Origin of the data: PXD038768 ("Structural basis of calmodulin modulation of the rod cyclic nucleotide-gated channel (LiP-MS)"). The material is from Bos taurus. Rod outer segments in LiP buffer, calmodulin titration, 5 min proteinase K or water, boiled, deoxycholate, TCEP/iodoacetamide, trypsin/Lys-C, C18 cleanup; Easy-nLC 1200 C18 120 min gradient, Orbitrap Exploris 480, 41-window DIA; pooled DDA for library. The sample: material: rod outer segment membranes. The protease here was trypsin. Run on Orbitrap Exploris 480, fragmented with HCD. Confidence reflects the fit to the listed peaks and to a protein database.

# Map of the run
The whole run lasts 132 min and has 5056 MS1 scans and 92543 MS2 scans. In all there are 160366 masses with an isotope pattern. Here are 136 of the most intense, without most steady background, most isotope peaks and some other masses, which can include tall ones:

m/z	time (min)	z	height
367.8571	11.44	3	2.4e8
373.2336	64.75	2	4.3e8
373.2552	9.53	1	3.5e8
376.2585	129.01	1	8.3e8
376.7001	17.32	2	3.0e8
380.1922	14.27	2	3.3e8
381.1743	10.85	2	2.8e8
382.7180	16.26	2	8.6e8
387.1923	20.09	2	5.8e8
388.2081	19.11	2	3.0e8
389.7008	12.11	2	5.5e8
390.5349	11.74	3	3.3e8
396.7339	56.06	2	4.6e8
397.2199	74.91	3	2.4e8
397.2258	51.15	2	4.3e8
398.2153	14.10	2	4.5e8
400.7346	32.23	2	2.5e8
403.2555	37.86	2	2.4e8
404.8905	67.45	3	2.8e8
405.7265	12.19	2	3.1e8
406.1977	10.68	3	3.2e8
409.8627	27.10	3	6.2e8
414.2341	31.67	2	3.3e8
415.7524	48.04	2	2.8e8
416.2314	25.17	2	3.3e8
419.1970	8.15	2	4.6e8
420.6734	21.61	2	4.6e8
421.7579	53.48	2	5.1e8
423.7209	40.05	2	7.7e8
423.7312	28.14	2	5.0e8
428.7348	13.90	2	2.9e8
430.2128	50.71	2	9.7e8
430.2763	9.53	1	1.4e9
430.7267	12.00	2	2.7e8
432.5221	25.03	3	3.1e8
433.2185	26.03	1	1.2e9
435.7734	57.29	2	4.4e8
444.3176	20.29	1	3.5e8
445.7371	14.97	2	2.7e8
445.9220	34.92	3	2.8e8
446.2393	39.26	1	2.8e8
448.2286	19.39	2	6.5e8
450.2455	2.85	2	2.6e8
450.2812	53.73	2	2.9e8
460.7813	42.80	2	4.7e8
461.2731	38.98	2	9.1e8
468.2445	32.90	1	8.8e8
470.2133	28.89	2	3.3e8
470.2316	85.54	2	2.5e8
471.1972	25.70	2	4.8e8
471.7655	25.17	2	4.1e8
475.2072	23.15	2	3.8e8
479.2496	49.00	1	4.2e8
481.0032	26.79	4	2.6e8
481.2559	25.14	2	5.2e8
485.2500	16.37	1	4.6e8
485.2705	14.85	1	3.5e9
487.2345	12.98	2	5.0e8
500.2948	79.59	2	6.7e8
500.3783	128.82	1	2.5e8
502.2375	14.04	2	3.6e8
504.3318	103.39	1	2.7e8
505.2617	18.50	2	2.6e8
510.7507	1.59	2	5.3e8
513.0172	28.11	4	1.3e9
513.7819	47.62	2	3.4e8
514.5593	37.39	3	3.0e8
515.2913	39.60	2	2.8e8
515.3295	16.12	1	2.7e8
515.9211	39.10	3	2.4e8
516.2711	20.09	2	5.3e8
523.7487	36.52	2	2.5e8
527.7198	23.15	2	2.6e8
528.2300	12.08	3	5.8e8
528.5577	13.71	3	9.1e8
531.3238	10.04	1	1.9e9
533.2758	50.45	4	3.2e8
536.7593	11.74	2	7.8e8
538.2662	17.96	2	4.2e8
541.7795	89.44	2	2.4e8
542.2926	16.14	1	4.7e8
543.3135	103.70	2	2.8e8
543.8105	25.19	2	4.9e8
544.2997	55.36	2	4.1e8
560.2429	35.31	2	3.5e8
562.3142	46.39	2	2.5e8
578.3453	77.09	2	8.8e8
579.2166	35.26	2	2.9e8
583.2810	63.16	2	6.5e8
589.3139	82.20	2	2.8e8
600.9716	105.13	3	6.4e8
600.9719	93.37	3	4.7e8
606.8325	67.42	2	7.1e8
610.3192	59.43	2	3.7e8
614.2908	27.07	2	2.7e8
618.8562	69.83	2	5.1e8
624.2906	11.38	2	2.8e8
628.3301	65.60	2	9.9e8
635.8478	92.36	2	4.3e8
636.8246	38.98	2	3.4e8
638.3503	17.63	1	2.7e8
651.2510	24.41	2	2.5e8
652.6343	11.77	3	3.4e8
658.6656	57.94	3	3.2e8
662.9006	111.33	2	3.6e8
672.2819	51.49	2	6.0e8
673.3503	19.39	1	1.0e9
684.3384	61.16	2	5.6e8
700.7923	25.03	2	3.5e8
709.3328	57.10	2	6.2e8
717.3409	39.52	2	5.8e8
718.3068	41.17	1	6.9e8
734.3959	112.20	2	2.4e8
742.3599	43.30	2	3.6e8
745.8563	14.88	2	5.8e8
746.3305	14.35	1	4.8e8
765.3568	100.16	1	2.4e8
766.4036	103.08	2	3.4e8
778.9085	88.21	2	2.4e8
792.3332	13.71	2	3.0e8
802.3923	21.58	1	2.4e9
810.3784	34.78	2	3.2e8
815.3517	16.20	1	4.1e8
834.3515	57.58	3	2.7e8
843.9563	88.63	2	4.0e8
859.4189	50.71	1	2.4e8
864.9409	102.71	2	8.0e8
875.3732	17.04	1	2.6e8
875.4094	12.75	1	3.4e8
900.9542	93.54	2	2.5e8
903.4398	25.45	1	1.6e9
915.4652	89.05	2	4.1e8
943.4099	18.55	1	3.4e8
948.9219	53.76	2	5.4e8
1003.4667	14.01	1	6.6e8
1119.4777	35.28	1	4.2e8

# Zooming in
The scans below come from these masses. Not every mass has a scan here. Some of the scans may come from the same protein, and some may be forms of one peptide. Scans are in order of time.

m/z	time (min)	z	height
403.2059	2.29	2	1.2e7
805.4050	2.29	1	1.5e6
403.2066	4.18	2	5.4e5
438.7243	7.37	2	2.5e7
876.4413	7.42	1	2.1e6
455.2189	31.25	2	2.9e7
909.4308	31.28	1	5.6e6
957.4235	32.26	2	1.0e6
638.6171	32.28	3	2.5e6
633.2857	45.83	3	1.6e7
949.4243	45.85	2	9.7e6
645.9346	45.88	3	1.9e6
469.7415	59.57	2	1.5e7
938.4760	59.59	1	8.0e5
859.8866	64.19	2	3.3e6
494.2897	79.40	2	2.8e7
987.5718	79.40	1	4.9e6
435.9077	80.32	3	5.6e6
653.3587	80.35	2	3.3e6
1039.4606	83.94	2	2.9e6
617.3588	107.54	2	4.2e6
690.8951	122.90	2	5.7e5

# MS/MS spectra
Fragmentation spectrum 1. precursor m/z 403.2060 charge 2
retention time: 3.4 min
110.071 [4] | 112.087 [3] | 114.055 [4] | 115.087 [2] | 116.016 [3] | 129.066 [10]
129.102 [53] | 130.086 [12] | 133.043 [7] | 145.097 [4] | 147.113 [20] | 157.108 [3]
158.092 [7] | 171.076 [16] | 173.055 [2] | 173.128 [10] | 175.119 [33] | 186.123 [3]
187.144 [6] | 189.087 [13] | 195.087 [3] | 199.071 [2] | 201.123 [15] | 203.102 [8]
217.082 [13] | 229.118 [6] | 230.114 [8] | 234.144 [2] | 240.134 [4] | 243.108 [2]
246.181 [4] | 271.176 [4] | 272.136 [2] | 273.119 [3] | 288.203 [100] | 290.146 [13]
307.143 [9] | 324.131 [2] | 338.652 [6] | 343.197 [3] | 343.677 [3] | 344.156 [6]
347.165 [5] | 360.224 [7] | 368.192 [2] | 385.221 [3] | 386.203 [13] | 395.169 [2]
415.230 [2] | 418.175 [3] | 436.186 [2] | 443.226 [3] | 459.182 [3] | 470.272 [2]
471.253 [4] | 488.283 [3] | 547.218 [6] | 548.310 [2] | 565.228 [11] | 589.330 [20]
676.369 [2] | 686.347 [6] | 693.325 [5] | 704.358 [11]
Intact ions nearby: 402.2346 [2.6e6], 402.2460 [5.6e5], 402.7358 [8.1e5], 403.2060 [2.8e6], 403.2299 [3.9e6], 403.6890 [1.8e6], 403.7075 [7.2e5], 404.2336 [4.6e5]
Top hit: TDTQNVK, 0.99
What each peak is:
- y1-H2O, 129.102
- y1-NH3, 130.086
- y1, 147.113
- a2, 189.087
- b2-H2O, 199.071
- b2, 217.082
- y2, 246.181
- y3-NH3, 343.197
- y6-H2O++, 343.677
- int. TQN, 344.156
- y3, 360.224
- int. TQNV, 443.226
- int. DTQN, 459.182
- y4-H2O, 470.272
- y4-NH3, 471.253
- y4, 488.283
- y5, 589.330
- y6-H2O, 686.347
- y6, 704.358

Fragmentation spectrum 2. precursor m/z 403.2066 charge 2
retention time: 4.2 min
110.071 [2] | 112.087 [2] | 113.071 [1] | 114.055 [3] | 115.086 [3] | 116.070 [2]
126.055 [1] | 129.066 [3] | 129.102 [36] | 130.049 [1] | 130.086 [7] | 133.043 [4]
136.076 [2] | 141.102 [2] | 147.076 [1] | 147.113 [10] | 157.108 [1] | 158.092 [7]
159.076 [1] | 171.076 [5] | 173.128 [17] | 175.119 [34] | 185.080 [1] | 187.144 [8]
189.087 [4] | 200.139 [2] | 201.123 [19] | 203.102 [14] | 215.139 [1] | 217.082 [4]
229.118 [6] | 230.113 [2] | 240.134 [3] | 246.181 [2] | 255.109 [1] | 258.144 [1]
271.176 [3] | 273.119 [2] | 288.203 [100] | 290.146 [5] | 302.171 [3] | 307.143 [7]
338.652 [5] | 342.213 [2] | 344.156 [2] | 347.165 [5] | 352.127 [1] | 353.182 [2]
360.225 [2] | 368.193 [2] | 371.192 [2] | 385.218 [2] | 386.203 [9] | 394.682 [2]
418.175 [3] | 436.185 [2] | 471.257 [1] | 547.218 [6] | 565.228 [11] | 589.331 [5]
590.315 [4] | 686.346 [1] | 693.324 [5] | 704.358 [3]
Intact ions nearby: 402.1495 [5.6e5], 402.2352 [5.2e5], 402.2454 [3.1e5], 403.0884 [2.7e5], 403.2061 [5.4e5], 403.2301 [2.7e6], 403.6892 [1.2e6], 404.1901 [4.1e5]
The same precursor as scan 1. Shared peaks include that scan's b2, y1, y2, y3, y5 and y6.
Top hit: TDTQNVK, 0.85; alternatively other, 0.15
What each peak is:
- y1-H2O, 129.102
- y1-NH3, 130.086
- y1, 147.113
- a2, 189.087
- b2, 217.082
- y2, 246.181
- y3-H2O, 342.213
- y3, 360.225
- y4-NH3, 471.257
- y5, 589.331
- y6-H2O, 686.346
- y6, 704.358

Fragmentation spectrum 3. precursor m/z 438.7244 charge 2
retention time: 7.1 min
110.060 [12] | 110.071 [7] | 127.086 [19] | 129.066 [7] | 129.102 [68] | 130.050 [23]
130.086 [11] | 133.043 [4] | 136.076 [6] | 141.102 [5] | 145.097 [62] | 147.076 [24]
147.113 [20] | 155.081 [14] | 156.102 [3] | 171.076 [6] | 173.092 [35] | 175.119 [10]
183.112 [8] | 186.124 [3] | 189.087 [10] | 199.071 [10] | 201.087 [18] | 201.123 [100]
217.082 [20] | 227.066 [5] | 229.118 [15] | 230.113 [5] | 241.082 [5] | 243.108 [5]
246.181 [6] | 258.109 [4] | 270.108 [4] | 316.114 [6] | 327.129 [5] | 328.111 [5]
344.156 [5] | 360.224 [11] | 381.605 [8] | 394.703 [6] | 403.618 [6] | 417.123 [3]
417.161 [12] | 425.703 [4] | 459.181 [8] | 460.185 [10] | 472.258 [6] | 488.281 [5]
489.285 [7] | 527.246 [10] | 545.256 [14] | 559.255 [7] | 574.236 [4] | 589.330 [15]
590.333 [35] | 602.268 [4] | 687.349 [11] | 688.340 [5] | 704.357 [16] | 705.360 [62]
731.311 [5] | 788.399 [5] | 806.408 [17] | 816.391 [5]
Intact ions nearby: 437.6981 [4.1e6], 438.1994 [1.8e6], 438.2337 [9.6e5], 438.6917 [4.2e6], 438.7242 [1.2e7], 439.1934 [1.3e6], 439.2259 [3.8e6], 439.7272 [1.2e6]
Against scan 2, this peptide measures about 71.04 Da heavier. Shared peaks include that scan's y1, y2, y3, y5 and y6.
Top hit: ATDTQNVK, 0.99
What each peak is:
- y1-H2O, 129.102
- y1-NH3, 130.086
- a2, 145.097
- y1, 147.113
- b2-H2O, 155.081
- b2, 173.092
- y2, 246.181
- b3-H2O, 270.108
- int. TQN, 344.156
- y3, 360.224
- int. DTQN, 459.181
- y4, 488.281
- y5, 589.330
- y6, 704.357

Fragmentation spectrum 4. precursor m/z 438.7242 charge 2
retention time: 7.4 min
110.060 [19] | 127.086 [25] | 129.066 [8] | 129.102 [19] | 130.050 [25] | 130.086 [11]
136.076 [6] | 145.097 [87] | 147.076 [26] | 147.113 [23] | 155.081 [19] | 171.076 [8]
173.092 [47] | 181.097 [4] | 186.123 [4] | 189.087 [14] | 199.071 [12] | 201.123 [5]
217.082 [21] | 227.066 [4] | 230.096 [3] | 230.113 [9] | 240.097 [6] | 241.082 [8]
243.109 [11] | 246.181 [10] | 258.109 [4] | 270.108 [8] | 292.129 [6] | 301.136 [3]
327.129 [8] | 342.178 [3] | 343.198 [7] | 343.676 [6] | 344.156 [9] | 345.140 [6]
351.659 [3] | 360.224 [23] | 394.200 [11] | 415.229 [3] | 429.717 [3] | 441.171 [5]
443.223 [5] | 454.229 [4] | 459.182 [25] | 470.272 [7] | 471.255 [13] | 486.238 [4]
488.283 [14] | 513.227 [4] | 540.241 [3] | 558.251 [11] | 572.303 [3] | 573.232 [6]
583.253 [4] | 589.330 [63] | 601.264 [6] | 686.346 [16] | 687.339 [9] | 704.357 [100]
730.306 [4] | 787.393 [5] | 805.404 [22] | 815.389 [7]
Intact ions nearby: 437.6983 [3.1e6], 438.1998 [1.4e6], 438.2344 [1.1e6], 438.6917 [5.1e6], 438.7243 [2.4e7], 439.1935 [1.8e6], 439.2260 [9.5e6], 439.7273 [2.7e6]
Same precursor as scan 3 and at about the same time. Shared peaks include that scan's b2, y1, y2, y3, y4, y5 and y6.
Top hit: ATDTQNVK, 0.99
What each peak is:
- y1-H2O, 129.102
- y1-NH3, 130.086
- a2, 145.097
- y1, 147.113
- b2-H2O, 155.081
- b2, 173.092
- int. TD-CO, 189.087
- int. TD-H2O, 199.071
- int. TD, 217.082
- int. TQ, 230.113
- int. QN, 243.109
- y2, 246.181
- b3-H2O, 270.108
- int. DTQ-H2O, 327.129
- int. QNV, 342.178
- y3-NH3, 343.198
- y6-H2O++, 343.676
- int. TQN, 344.156
- int. DTQ, 345.140
- y3, 360.224
- y7-H2O++, 394.200
- prec-H2O++, 429.717
- int. TQNV, 443.223
- int. DTQN, 459.182
- y4-H2O, 470.272
- y4-NH3, 471.255
- y4, 488.283
- y5-NH3, 572.303
- y5, 589.330
- y6-H2O, 686.346
- y6, 704.357
- y7-H2O, 787.393
- y7, 805.404

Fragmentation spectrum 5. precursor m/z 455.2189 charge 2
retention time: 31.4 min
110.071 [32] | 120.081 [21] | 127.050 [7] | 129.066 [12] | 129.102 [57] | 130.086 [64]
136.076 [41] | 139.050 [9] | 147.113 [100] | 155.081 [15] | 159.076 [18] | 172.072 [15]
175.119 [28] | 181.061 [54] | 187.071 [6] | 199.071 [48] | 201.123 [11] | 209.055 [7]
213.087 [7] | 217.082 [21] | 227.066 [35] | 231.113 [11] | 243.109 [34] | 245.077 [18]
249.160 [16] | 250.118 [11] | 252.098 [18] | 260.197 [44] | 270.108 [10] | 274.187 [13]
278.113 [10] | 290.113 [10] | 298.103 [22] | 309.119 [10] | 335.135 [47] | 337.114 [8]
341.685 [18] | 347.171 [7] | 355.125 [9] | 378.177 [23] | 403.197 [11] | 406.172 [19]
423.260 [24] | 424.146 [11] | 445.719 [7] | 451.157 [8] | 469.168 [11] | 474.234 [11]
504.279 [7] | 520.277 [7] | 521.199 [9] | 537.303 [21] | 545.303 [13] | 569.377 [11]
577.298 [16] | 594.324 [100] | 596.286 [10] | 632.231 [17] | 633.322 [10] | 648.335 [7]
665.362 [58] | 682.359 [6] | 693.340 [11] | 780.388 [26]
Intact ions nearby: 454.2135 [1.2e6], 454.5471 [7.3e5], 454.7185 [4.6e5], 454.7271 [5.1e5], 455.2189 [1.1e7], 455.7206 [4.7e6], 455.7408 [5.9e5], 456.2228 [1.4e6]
Top hit: EDAGNYIK, 0.99
What each peak is:
- int. AG, 129.066
- y1-H2O, 129.102
- y1-NH3, 130.086
- imm Y, 136.076
- y1, 147.113
- int. DA-CO, 159.076
- int. GN, 172.072
- int. DA, 187.071
- a2, 217.082
- b2-H2O, 227.066
- int. AGN, 243.109
- b2, 245.077
- int. NY-CO, 250.118
- y2, 260.197
- int. NY, 278.113
- b3-H2O, 298.103
- int. GNY, 335.135
- b4-H2O, 355.125
- int. AGNY, 406.172
- y3, 423.260
- b5-H2O, 469.168
- y4-NH3, 520.277
- y4, 537.303
- y5-NH3, 577.298
- y5, 594.324
- b6-H2O, 632.231
- y6-NH3, 648.335
- y6, 665.362
- y7, 780.388

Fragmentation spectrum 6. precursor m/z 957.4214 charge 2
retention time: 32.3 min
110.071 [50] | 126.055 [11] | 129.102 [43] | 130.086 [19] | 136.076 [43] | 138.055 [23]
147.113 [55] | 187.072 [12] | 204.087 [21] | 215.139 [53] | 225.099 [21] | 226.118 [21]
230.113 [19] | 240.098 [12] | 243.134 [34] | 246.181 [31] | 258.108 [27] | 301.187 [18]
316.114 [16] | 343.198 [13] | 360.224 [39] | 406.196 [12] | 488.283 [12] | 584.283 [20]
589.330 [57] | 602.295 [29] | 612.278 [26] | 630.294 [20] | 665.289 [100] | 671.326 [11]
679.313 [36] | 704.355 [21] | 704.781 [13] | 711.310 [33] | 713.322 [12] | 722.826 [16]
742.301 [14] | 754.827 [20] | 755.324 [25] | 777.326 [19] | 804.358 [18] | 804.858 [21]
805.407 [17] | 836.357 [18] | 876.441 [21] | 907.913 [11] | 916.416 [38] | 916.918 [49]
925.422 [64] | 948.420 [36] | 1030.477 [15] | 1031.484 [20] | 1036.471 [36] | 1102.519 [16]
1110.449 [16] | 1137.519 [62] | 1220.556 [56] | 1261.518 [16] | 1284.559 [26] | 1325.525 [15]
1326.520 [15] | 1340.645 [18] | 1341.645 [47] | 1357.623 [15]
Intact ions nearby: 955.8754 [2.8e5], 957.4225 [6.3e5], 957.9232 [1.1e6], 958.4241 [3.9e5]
Against scan 3, the neutral mass is about 1037.39 Da heavier. The peaks in common include scan 3's y1, y2, y3, y4, y5 and y6.
Top hit: EIYSHM(+15.99)TC(+57.02)ATDTQNVK, 0.99
What each peak is:
- imm H, 110.071
- y1-H2O, 129.102
- y1-NH3, 130.086
- imm Y, 136.076
- y1, 147.113
- a2, 215.139
- int. SH, 225.099
- int. TQ, 230.113
- b2, 243.134
- y2, 246.181
- y3-NH3, 343.198
- y3, 360.224
- b3, 406.196
- y4, 488.283
- y5, 589.330
- a5, 602.295
- b5-H2O, 612.278
- b5, 630.294
- y12-CH4SO++, 679.313
- y6, 704.355
- b12-H2O++, 704.781
- y12++, 711.310
- b6-CH4SO, 713.322
- y13-CH4SO++, 722.826
- y13++, 754.827
- y13++ isotope, 755.324
- b6, 777.326
- y14-CH4SO++, 804.358
- y14-CH4SO++ isotope, 804.858
- y7, 805.407
- y14++, 836.357
- y8, 876.441
- prec-CH4SO++, 925.422
- prec-H2O++, 948.420
- y9, 1036.471
- y10, 1137.519
- y11-CH4SO, 1220.556
- b11-CH4SO, 1261.518
- y11, 1284.559
- y12-CH4SO, 1357.623

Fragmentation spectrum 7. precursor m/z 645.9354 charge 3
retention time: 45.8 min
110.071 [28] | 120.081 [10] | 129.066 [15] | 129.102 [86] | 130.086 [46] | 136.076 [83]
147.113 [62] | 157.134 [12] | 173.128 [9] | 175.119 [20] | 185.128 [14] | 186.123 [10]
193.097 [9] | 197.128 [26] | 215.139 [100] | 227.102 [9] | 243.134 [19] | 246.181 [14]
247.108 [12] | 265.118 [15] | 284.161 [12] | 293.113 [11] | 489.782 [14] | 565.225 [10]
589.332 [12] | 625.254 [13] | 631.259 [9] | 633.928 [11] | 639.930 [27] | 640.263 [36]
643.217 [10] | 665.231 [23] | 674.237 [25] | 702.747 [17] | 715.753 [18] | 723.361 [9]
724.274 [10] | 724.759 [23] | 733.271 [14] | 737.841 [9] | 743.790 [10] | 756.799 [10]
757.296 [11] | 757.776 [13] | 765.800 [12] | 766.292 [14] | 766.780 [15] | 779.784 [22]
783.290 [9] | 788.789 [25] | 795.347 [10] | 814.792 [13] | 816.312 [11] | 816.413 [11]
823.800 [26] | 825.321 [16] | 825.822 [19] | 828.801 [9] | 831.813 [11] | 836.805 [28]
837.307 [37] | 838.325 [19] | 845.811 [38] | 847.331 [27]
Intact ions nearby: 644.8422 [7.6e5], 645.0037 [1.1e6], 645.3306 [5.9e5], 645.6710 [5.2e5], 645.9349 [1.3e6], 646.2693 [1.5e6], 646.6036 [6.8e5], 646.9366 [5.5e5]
Top hit: EIYSHMTC(+57.02)ATDTQNVK, carrying a calcium ion in place of two protons (+37.947 Da) at an undetermined site, 0.40; alternatively other, 0.60
What each peak is:
- imm H, 110.071
- y1-H2O, 129.102
- y1-NH3, 130.086
- imm Y, 136.076
- y1, 147.113
- a2, 215.139
- b2, 243.134
- y2, 246.181
- y14+++, 565.225
- y5, 589.332
- prec-H2O+++, 639.930
- prec-NH3+++, 640.263
- b11-H2O++, 665.231
- b11++, 674.237
- b12-H2O++, 715.753
- b12++, 724.759
- y13-H2O++, 756.799
- y13-NH3++, 757.296
- y13++, 765.800
- b13-H2O++, 779.784
- b13++, 788.789
- b14-H2O++, 836.805
- b14-H2O++ isotope, 837.307
- y14-H2O++, 838.325
- b14++, 845.811
- y14++, 847.331

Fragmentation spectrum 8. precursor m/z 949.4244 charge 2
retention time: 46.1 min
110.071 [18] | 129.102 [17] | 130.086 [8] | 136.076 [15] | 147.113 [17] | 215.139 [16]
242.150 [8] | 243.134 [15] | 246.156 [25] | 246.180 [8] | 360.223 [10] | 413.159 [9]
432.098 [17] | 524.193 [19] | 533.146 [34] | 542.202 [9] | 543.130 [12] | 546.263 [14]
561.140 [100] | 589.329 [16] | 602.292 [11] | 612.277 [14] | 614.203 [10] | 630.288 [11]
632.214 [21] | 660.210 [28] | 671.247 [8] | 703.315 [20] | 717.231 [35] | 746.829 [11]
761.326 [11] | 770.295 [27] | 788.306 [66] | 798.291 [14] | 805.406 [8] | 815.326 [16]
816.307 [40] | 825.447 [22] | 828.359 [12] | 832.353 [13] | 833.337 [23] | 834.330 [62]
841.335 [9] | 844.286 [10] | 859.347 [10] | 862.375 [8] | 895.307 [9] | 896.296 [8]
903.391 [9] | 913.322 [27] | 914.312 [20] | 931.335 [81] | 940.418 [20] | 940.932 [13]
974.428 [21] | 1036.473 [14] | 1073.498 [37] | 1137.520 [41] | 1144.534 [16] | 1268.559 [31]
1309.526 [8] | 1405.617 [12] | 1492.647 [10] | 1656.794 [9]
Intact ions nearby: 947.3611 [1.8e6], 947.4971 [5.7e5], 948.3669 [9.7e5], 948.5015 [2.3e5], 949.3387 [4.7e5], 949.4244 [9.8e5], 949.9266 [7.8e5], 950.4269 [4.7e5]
Relative to scan 6, the neutral mass is about 15.99 Da lighter. Shared peaks include that scan's b5, y1, y2, y3, y5, y7, y9 and y10. Moved by the same mass, divided by the ion's charge: that scan's b6 to 761.326, y11 to 1268.559, y12++ to 703.315, y13++ to 746.829, y14++ to 828.359.
Top hit: EIYSHMTC(+57.02)ATDTQNVK, 0.99
What each peak is:
- imm H, 110.071
- y1-H2O, 129.102
- y1-NH3, 130.086
- imm Y, 136.076
- y1, 147.113
- a2, 215.139
- b2, 243.134
- y2, 246.180
- y3, 360.223
- y5, 589.329
- a5, 602.292
- b5-H2O, 612.277
- b5, 630.288
- y12++, 703.315
- y13++, 746.829
- b6, 761.326
- y7, 805.406
- y14++, 828.359
- b7, 862.375
- prec-H2O++, 940.418
- y9, 1036.473
- y10, 1137.520
- y11, 1268.559
- b11, 1309.526
- y12, 1405.617
- y13, 1492.647

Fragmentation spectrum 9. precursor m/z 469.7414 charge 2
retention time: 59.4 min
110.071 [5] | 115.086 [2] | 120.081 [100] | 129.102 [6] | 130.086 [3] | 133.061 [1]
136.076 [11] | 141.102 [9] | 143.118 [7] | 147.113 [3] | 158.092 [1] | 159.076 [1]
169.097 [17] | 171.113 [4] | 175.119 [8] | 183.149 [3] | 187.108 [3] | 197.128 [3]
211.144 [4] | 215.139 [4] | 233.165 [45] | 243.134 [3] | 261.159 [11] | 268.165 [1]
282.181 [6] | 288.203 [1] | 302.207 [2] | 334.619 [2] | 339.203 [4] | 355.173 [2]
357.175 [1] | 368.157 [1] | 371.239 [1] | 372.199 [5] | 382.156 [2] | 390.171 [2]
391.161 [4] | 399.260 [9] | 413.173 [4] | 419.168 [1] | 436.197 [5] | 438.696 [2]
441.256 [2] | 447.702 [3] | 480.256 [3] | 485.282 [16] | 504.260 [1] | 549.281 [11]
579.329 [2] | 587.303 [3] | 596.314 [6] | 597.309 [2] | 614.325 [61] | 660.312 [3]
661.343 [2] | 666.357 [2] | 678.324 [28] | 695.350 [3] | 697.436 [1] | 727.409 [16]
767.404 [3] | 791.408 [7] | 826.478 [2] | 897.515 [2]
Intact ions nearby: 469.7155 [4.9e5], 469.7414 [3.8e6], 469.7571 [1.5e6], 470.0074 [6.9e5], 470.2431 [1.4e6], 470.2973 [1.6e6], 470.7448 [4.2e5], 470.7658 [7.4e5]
Top hit: FLELNM(+15.99)R, 0.99
What each peak is:
- imm F, 120.081
- y1-NH3, 158.092
- y1, 175.119
- int. LE-CO, 215.139
- a2, 233.165
- int. LE, 243.134
- b2, 261.159
- int. ELN, 357.175
- y3-CH4SO, 372.199
- y3-NH3, 419.168
- y3, 436.197
- y4-CH4SO, 485.282
- y4, 549.281
- y5-CH4SO, 614.325
- y5-H2O, 660.312
- y5, 678.324
- y6-CH4SO, 727.409
- y6, 791.408

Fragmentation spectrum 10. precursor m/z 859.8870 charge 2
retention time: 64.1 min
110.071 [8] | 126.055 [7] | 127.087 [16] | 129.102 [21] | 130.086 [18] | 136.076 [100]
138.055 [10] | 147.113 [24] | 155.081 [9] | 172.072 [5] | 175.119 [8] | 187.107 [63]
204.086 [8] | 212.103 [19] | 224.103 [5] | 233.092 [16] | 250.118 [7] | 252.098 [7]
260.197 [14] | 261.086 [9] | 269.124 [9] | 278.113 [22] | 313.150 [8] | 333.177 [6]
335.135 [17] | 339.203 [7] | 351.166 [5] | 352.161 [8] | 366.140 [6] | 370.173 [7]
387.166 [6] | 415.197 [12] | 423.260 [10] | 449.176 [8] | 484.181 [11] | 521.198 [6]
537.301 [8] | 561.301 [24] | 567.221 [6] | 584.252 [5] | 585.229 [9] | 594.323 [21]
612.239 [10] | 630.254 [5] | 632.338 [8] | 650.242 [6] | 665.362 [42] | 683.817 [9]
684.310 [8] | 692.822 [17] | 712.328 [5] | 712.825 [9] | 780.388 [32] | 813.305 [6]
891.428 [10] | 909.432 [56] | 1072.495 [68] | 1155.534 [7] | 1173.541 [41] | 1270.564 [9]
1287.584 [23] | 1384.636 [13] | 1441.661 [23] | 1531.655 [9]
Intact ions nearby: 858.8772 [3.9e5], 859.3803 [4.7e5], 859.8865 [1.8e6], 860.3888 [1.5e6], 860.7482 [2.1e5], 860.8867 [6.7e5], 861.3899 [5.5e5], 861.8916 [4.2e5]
Relative to scan 5, this peptide measures about 809.34 Da heavier. Recurring here: that scan's y1, y2, y3, y4, y5, y6 and y7.
Top hit: YNGPNTYEDAGNYIK, 0.99
What each peak is:
- int. GP-CO, 127.087
- y1-H2O, 129.102
- y1-NH3, 130.086
- imm Y, 136.076
- y1, 147.113
- int. GP, 155.081
- int. NG, 172.072
- int. PN, 212.103
- a2, 250.118
- y2, 260.197
- b2-NH3, 261.086
- int. NGP, 269.124
- b2, 278.113
- int. PNT, 313.150
- b3, 335.135
- int. GPNT, 370.173
- y3, 423.260
- y4, 537.301
- y5, 594.323
- b6-NH3, 630.254
- y6, 665.362
- y12-H2O++, 683.817
- y12-NH3++, 684.310
- y12++, 692.822
- y13-H2O++, 712.328
- y13-NH3++, 712.825
- y7, 780.388
- y8-H2O, 891.428
- y8, 909.432
- y9, 1072.495
- y10-H2O, 1155.534
- y10, 1173.541
- y11-NH3, 1270.564
- y11, 1287.584
- y12, 1384.636
- y13, 1441.661

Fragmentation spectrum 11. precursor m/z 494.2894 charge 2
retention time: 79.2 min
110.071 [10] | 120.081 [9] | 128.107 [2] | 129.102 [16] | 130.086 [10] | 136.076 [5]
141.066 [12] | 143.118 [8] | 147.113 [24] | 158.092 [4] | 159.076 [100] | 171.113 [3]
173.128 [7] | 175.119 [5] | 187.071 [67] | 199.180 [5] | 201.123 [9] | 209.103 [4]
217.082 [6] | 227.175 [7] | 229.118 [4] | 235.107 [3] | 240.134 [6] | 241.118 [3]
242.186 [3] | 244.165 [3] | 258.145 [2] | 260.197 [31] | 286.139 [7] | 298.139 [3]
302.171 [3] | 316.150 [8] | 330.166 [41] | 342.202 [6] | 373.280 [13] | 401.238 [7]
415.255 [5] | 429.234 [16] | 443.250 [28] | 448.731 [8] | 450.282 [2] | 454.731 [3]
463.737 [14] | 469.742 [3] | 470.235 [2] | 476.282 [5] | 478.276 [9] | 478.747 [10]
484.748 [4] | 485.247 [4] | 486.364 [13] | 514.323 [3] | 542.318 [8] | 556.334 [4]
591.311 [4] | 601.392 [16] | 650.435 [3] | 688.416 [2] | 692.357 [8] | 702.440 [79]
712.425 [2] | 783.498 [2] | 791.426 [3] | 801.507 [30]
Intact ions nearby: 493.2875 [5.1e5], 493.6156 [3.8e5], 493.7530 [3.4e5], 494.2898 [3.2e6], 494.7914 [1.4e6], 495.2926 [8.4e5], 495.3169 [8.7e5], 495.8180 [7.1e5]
Top hit: DAVTDIIIK, 0.99
What each peak is:
- y1-H2O, 129.102
- y1-NH3, 130.086
- int. AV-CO, 143.118
- y1, 147.113
- a2, 159.076
- int. AV, 171.113
- int. VT-CO, 173.128
- b2, 187.071
- int. II-CO, 199.180
- int. VT, 201.123
- int. TD, 217.082
- int. II, 227.175
- int. DI, 229.118
- y2-H2O, 242.186
- a3, 258.145
- y2, 260.197
- b3, 286.139
- int. VTD-H2O, 298.139
- int. VTD, 316.150
- int. TDI, 330.166
- int. DII, 342.202
- y3, 373.280
- int. VTDI, 429.234
- int. TDII, 443.250
- y4, 486.364
- y5, 601.392
- y6, 702.440
- y7-H2O, 783.498
- y7, 801.507

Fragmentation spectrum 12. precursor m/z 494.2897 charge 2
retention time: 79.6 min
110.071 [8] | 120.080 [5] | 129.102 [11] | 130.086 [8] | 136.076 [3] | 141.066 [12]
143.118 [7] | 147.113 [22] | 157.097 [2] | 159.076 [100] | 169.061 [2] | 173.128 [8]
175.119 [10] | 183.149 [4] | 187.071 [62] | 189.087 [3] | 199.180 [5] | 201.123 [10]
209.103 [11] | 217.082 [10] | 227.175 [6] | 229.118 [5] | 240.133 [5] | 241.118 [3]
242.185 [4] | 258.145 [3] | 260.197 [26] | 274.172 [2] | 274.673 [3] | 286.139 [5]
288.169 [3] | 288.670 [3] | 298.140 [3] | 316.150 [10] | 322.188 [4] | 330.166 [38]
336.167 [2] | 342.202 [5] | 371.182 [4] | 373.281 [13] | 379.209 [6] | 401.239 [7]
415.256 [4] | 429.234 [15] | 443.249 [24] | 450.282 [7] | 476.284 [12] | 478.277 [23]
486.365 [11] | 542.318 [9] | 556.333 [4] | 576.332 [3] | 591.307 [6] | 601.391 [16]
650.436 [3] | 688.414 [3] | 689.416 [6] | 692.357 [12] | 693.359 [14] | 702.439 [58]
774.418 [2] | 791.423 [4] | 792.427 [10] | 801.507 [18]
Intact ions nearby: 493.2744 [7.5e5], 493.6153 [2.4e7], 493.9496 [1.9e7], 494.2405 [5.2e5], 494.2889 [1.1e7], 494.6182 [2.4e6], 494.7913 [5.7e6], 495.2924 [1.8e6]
Same precursor as scan 11 and at about the same time. Shared peaks include scan 11's b3, y1, y2, y3, y4, y5, y6 and y7.
Top hit: DAVTDIIIK, 0.99
What each peak is:
- y1-H2O, 129.102
- y1-NH3, 130.086
- y1, 147.113
- a2, 159.076
- b2-H2O, 169.061
- int. VT-CO, 173.128
- b2, 187.071
- int. TD-CO, 189.087
- int. II-CO, 199.180
- int. VT, 201.123
- int. TD, 217.082
- int. II, 227.175
- int. DI, 229.118
- y2-H2O, 242.185
- a3, 258.145
- y2, 260.197
- b3, 286.139
- int. VTD-H2O, 298.140
- int. VTD, 316.150
- int. TDI, 330.166
- int. DII, 342.202
- y3, 373.281
- int. VTDI, 429.234
- int. TDII, 443.249
- y4, 486.365
- y5, 601.391
- y6, 702.439
- y7, 801.507

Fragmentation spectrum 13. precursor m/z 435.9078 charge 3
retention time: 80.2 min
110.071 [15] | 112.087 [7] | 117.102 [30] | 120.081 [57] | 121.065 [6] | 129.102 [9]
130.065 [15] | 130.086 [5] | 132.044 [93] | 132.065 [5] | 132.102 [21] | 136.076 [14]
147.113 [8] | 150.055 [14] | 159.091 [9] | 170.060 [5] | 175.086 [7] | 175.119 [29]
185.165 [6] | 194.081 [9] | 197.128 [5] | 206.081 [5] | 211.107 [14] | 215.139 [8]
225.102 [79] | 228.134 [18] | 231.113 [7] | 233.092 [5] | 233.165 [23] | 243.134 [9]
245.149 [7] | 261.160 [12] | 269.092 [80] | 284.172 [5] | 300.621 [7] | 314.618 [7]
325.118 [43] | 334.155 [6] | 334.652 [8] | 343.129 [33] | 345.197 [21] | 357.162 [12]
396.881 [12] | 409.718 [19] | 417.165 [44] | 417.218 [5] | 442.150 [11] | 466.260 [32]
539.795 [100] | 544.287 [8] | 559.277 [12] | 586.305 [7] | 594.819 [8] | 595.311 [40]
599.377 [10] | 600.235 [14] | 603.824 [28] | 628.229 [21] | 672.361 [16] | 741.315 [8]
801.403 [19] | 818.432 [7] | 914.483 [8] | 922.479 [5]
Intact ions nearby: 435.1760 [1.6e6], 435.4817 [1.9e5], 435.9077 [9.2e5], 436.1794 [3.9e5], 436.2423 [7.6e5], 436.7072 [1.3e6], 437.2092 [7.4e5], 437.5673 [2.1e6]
Top hit: VQFLELNMRR, 0.99
What each peak is:
- imm R-NH3, 112.087
- imm F, 120.081
- y1, 175.119
- b2-NH3, 211.107
- b2, 228.134
- y5++, 345.197
- y6++, 409.718
- y7++, 466.260
- y8++, 539.795
- y4-NH3, 559.277
- y9-H2O++, 594.819
- y9-NH3++, 595.311
- y9++, 603.824
- y5-NH3, 672.361
- y6-NH3, 801.403
- y6, 818.432
- y7-NH3, 914.483

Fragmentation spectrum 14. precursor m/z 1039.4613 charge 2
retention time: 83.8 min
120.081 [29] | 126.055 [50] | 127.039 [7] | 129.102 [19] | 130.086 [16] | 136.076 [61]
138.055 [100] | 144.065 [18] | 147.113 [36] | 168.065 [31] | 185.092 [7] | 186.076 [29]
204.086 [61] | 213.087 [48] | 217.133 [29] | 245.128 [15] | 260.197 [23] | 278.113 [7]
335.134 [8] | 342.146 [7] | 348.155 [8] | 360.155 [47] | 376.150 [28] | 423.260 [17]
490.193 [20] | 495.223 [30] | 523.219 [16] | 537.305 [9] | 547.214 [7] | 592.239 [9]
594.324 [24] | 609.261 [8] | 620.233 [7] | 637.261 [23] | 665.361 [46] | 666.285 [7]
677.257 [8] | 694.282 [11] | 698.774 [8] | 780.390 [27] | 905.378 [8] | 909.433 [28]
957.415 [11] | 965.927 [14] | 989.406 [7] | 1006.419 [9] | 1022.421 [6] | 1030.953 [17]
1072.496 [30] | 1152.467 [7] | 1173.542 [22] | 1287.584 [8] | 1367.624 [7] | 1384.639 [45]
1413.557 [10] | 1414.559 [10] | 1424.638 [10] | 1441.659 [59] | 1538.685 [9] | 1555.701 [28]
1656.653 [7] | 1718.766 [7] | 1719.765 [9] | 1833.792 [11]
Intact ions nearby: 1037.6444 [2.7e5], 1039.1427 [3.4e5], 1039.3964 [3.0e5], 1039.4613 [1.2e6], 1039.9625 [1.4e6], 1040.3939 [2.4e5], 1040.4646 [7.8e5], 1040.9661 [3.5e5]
Compared with scan 10, the neutral mass is about 359.15 Da heavier. Shared peaks include that scan's y6, y7, y8, y9, y10, y11, y12 and y13. Shifted by that mass: scan 10's b2 to 637.261 (b5 here), b3 to 694.282 (b6 here).
Top hit: FPDYNGPNTYEDAGNYIK, 0.99
What each peak is:
- imm F, 120.081
- y1-H2O, 129.102
- y1-NH3, 130.086
- imm Y, 136.076
- y1, 147.113
- int. PD-CO, 185.092
- int. PD, 213.087
- a2, 217.133
- b2, 245.128
- y2, 260.197
- int. YN, 278.113
- int. YNG, 335.134
- b3-H2O, 342.146
- b3, 360.155
- int. PDY, 376.150
- y3, 423.260
- int. PDYN, 490.193
- a4, 495.223
- b4, 523.219
- y4, 537.305
- int. PDYNG, 547.214
- y5, 594.324
- b5-NH3, 620.233
- b5, 637.261
- y6, 665.361
- a6, 666.285
- b6-NH3, 677.257
- b6, 694.282
- y7, 780.390
- b8, 905.378
- y8, 909.433
- y17-NH3++, 957.415
- y17++, 965.927
- b9-NH3, 989.406
- b9, 1006.419
- prec-NH3++, 1030.953
- y9, 1072.496
- b10-NH3, 1152.467
- y10, 1173.542
- y11, 1287.584
- y12, 1384.639
- b12, 1413.557
- b12 isotope, 1414.559
- y13-NH3, 1424.638
- y13, 1441.659
- y14-NH3, 1538.685
- y14, 1555.701
- y15, 1718.766
- y15 isotope, 1719.765
- y16, 1833.792

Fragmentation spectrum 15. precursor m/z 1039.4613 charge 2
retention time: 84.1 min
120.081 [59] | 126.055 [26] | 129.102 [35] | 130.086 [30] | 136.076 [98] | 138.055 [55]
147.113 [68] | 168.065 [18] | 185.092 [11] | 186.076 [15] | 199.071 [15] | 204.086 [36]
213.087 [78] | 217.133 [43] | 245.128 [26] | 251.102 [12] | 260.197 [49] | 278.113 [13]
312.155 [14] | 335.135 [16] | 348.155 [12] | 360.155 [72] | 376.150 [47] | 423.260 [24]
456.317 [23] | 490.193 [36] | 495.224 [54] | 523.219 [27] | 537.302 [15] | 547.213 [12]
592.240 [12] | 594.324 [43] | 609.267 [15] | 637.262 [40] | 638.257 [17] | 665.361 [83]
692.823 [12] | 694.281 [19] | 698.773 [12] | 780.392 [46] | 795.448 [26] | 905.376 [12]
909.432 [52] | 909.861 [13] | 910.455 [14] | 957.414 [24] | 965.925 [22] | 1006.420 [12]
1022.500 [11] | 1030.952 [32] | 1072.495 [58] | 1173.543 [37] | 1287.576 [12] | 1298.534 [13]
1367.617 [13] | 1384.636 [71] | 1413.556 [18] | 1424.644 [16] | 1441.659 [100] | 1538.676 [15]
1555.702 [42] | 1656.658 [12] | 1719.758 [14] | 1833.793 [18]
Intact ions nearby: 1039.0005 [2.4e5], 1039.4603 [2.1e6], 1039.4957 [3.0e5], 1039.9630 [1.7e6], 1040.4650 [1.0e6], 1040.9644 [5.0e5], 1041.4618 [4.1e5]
The same precursor as scan 14 and at about the same time. Shared peaks include that scan's y9, y10, y11, y12, y13, y14, y16 and y17++.
Top hit: FPDYNGPNTYEDAGNYIK, 0.99
What each peak is:
- imm F, 120.081
- y1-H2O, 129.102
- y1-NH3, 130.086
- imm Y, 136.076
- y1, 147.113
- int. PD-CO, 185.092
- int. PD, 213.087
- a2, 217.133
- b2, 245.128
- y2, 260.197
- int. YN, 278.113
- int. YNG, 335.135
- b3, 360.155
- int. PDY, 376.150
- y3, 423.260
- int. PDYN, 490.193
- a4, 495.224
- b4, 523.219
- y4, 537.302
- int. PDYNG, 547.213
- y5, 594.324
- a5, 609.267
- b5, 637.262
- y6, 665.361
- y12++, 692.823
- b6, 694.281
- y7, 780.392
- b8, 905.376
- y8, 909.432
- y17-NH3++, 957.414
- y17++, 965.925
- b9, 1006.420
- prec-NH3++, 1030.952
- y9, 1072.495
- y10, 1173.543
- y11, 1287.576
- b11, 1298.534
- y12-NH3, 1367.617
- y12, 1384.636
- b12, 1413.556
- y13-NH3, 1424.644
- y13, 1441.659
- y14-NH3, 1538.676
- y14, 1555.702
- y16, 1833.793

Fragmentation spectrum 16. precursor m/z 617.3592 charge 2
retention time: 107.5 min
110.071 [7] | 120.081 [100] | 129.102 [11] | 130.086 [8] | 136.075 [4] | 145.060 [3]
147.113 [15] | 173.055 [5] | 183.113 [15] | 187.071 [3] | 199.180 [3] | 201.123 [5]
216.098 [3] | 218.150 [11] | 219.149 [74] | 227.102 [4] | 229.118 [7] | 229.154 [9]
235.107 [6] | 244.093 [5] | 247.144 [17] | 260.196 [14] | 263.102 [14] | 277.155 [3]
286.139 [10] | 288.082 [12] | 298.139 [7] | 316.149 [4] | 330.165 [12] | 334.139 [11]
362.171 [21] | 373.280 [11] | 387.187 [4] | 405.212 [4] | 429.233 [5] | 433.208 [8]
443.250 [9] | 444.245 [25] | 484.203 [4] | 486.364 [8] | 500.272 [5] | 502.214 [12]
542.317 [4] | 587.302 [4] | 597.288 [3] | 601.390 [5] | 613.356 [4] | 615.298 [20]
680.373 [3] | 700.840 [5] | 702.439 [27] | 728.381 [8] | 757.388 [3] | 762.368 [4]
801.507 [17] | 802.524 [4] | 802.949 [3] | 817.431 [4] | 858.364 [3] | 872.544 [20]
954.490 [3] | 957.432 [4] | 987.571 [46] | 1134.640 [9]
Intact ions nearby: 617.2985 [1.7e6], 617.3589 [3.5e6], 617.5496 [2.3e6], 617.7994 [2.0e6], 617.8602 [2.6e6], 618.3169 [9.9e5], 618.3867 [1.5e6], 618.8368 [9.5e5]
Relative to scan 12, this peptide measures about 246.14 Da heavier. The peaks in common include scan 12's y1, y2, y3, y4, y5, y6 and y7. Moved by the same mass: that scan's b2 to 433.208 (b4 here).
Top hit: VFDAVTDIIIK, 0.99
What each peak is:
- imm F, 120.081
- y1-H2O, 129.102
- y1-NH3, 130.086
- y1, 147.113
- int. VT-H2O, 183.113
- int. DA, 187.071
- int. VT, 201.123
- a2, 219.149
- int. DI, 229.118
- int. FD-CO, 235.107
- b2, 247.144
- y2, 260.196
- int. FD, 263.102
- int. DAV, 286.139
- int. VTD-H2O, 298.139
- int. VTD, 316.149
- int. TDI, 330.165
- int. FDA, 334.139
- b3, 362.171
- y3, 373.280
- int. DAVT, 387.187
- a4, 405.212
- int. VTDI, 429.233
- b4, 433.208
- int. TDII, 443.250
- y4, 486.364
- y5, 601.390
- y6, 702.439
- y7, 801.507
- y8, 872.544
- y9, 987.571
- y10, 1134.640

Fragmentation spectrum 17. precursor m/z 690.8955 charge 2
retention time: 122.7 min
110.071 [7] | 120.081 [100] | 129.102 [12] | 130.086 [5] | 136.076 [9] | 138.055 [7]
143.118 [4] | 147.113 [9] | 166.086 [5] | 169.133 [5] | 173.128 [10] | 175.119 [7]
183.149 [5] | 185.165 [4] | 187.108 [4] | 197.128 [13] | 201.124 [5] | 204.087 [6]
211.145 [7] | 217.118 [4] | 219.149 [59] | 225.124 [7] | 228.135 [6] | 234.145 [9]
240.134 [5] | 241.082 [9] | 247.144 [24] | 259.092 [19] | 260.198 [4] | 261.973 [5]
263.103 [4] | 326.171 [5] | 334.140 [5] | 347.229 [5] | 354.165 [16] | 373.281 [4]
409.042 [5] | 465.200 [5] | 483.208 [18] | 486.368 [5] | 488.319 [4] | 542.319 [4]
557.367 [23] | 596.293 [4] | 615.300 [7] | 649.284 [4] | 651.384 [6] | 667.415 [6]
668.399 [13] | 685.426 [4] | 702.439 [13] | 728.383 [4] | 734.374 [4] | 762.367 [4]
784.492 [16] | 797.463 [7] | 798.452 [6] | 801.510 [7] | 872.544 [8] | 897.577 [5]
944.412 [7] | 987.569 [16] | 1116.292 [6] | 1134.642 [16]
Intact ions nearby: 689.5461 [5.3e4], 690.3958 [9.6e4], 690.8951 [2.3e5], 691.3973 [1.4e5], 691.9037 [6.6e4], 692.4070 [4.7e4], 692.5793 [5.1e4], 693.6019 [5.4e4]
Compared with scan 16, the neutral mass is about 147.07 Da heavier. Recurring here: scan 16's y2, y3, y4, y6, y7, y8, y9 and y10.
Top hit: FVFDAVTDIIIK, 0.99
What each peak is:
- imm F, 120.081
- y1-H2O, 129.102
- y1-NH3, 130.086
- y1, 147.113
- int. VT-CO, 173.128
- int. VT, 201.124
- a2, 219.149
- b2, 247.144
- y2, 260.198
- int. FD, 263.103
- int. FDA, 334.140
- y3, 373.281
- y4, 486.368
- y6, 702.439
- y7, 801.510
- y8, 872.544
- y9, 987.569
- y10, 1134.642

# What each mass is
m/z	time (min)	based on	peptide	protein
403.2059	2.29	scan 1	TDTQNVK	GNAT1 (or a close relative)
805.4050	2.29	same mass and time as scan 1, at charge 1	TDTQNVK	GNAT1 (or a close relative)
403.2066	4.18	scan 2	TDTQNVK	GNAT1 (or a close relative)
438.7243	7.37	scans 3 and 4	ATDTQNVK	GNAT1 (or a close relative)
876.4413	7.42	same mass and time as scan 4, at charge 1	ATDTQNVK	GNAT1 (or a close relative)
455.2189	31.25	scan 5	EDAGNYIK	GNAT1 (or a close relative)
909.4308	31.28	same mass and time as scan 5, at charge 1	EDAGNYIK	GNAT1 (or a close relative)
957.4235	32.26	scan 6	EIYSHM(+15.99)TC(+57.02)ATDTQNVK	GNAT1 (or a close relative)
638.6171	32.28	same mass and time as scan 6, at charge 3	EIYSHM(+15.99)TC(+57.02)ATDTQNVK	GNAT1 (or a close relative)
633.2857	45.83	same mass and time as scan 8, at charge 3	EIYSHMTC(+57.02)ATDTQNVK	GNAT1 (or a close relative)
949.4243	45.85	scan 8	EIYSHMTC(+57.02)ATDTQNVK	GNAT1 (or a close relative)
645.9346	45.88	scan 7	EIYSHMTC(+57.02)ATDTQNVK + a calcium ion in place of two protons (+37.947 Da) (site open) (only a guess)	GNAT1 (or a close relative), if the peptide is right
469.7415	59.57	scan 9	FLELNM(+15.99)R	GNAT1
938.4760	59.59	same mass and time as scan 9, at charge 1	FLELNM(+15.99)R	GNAT1
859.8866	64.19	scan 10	YNGPNTYEDAGNYIK	GNAT1
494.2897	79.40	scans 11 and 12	DAVTDIIIK	GNAT1 (or a close relative)
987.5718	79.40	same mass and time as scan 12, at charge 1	DAVTDIIIK	GNAT1 (or a close relative)
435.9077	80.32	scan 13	VQFLELNMRR	GNAT1
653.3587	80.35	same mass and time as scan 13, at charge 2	VQFLELNMRR	GNAT1
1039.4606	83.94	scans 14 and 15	FPDYNGPNTYEDAGNYIK	GNAT1
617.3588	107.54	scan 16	VFDAVTDIIIK	GNAT1 (or a close relative)
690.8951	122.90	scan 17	FVFDAVTDIIIK	GNAT1 (or a close relative)

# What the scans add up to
- Scans 1, 2, 3, 4, 5, 6, 8, 9, 10, 11, 12, 13, 14, 15, 16 and 17: 11 peptides of Guanine nucleotide-binding protein G(t) subunit alpha-1 (GNAT1, P04695). These scans cover residues 283-310 and 314-341 of its 350 residues. 7 of the peptides could also come from a close relative. Scan 7 may belong here too.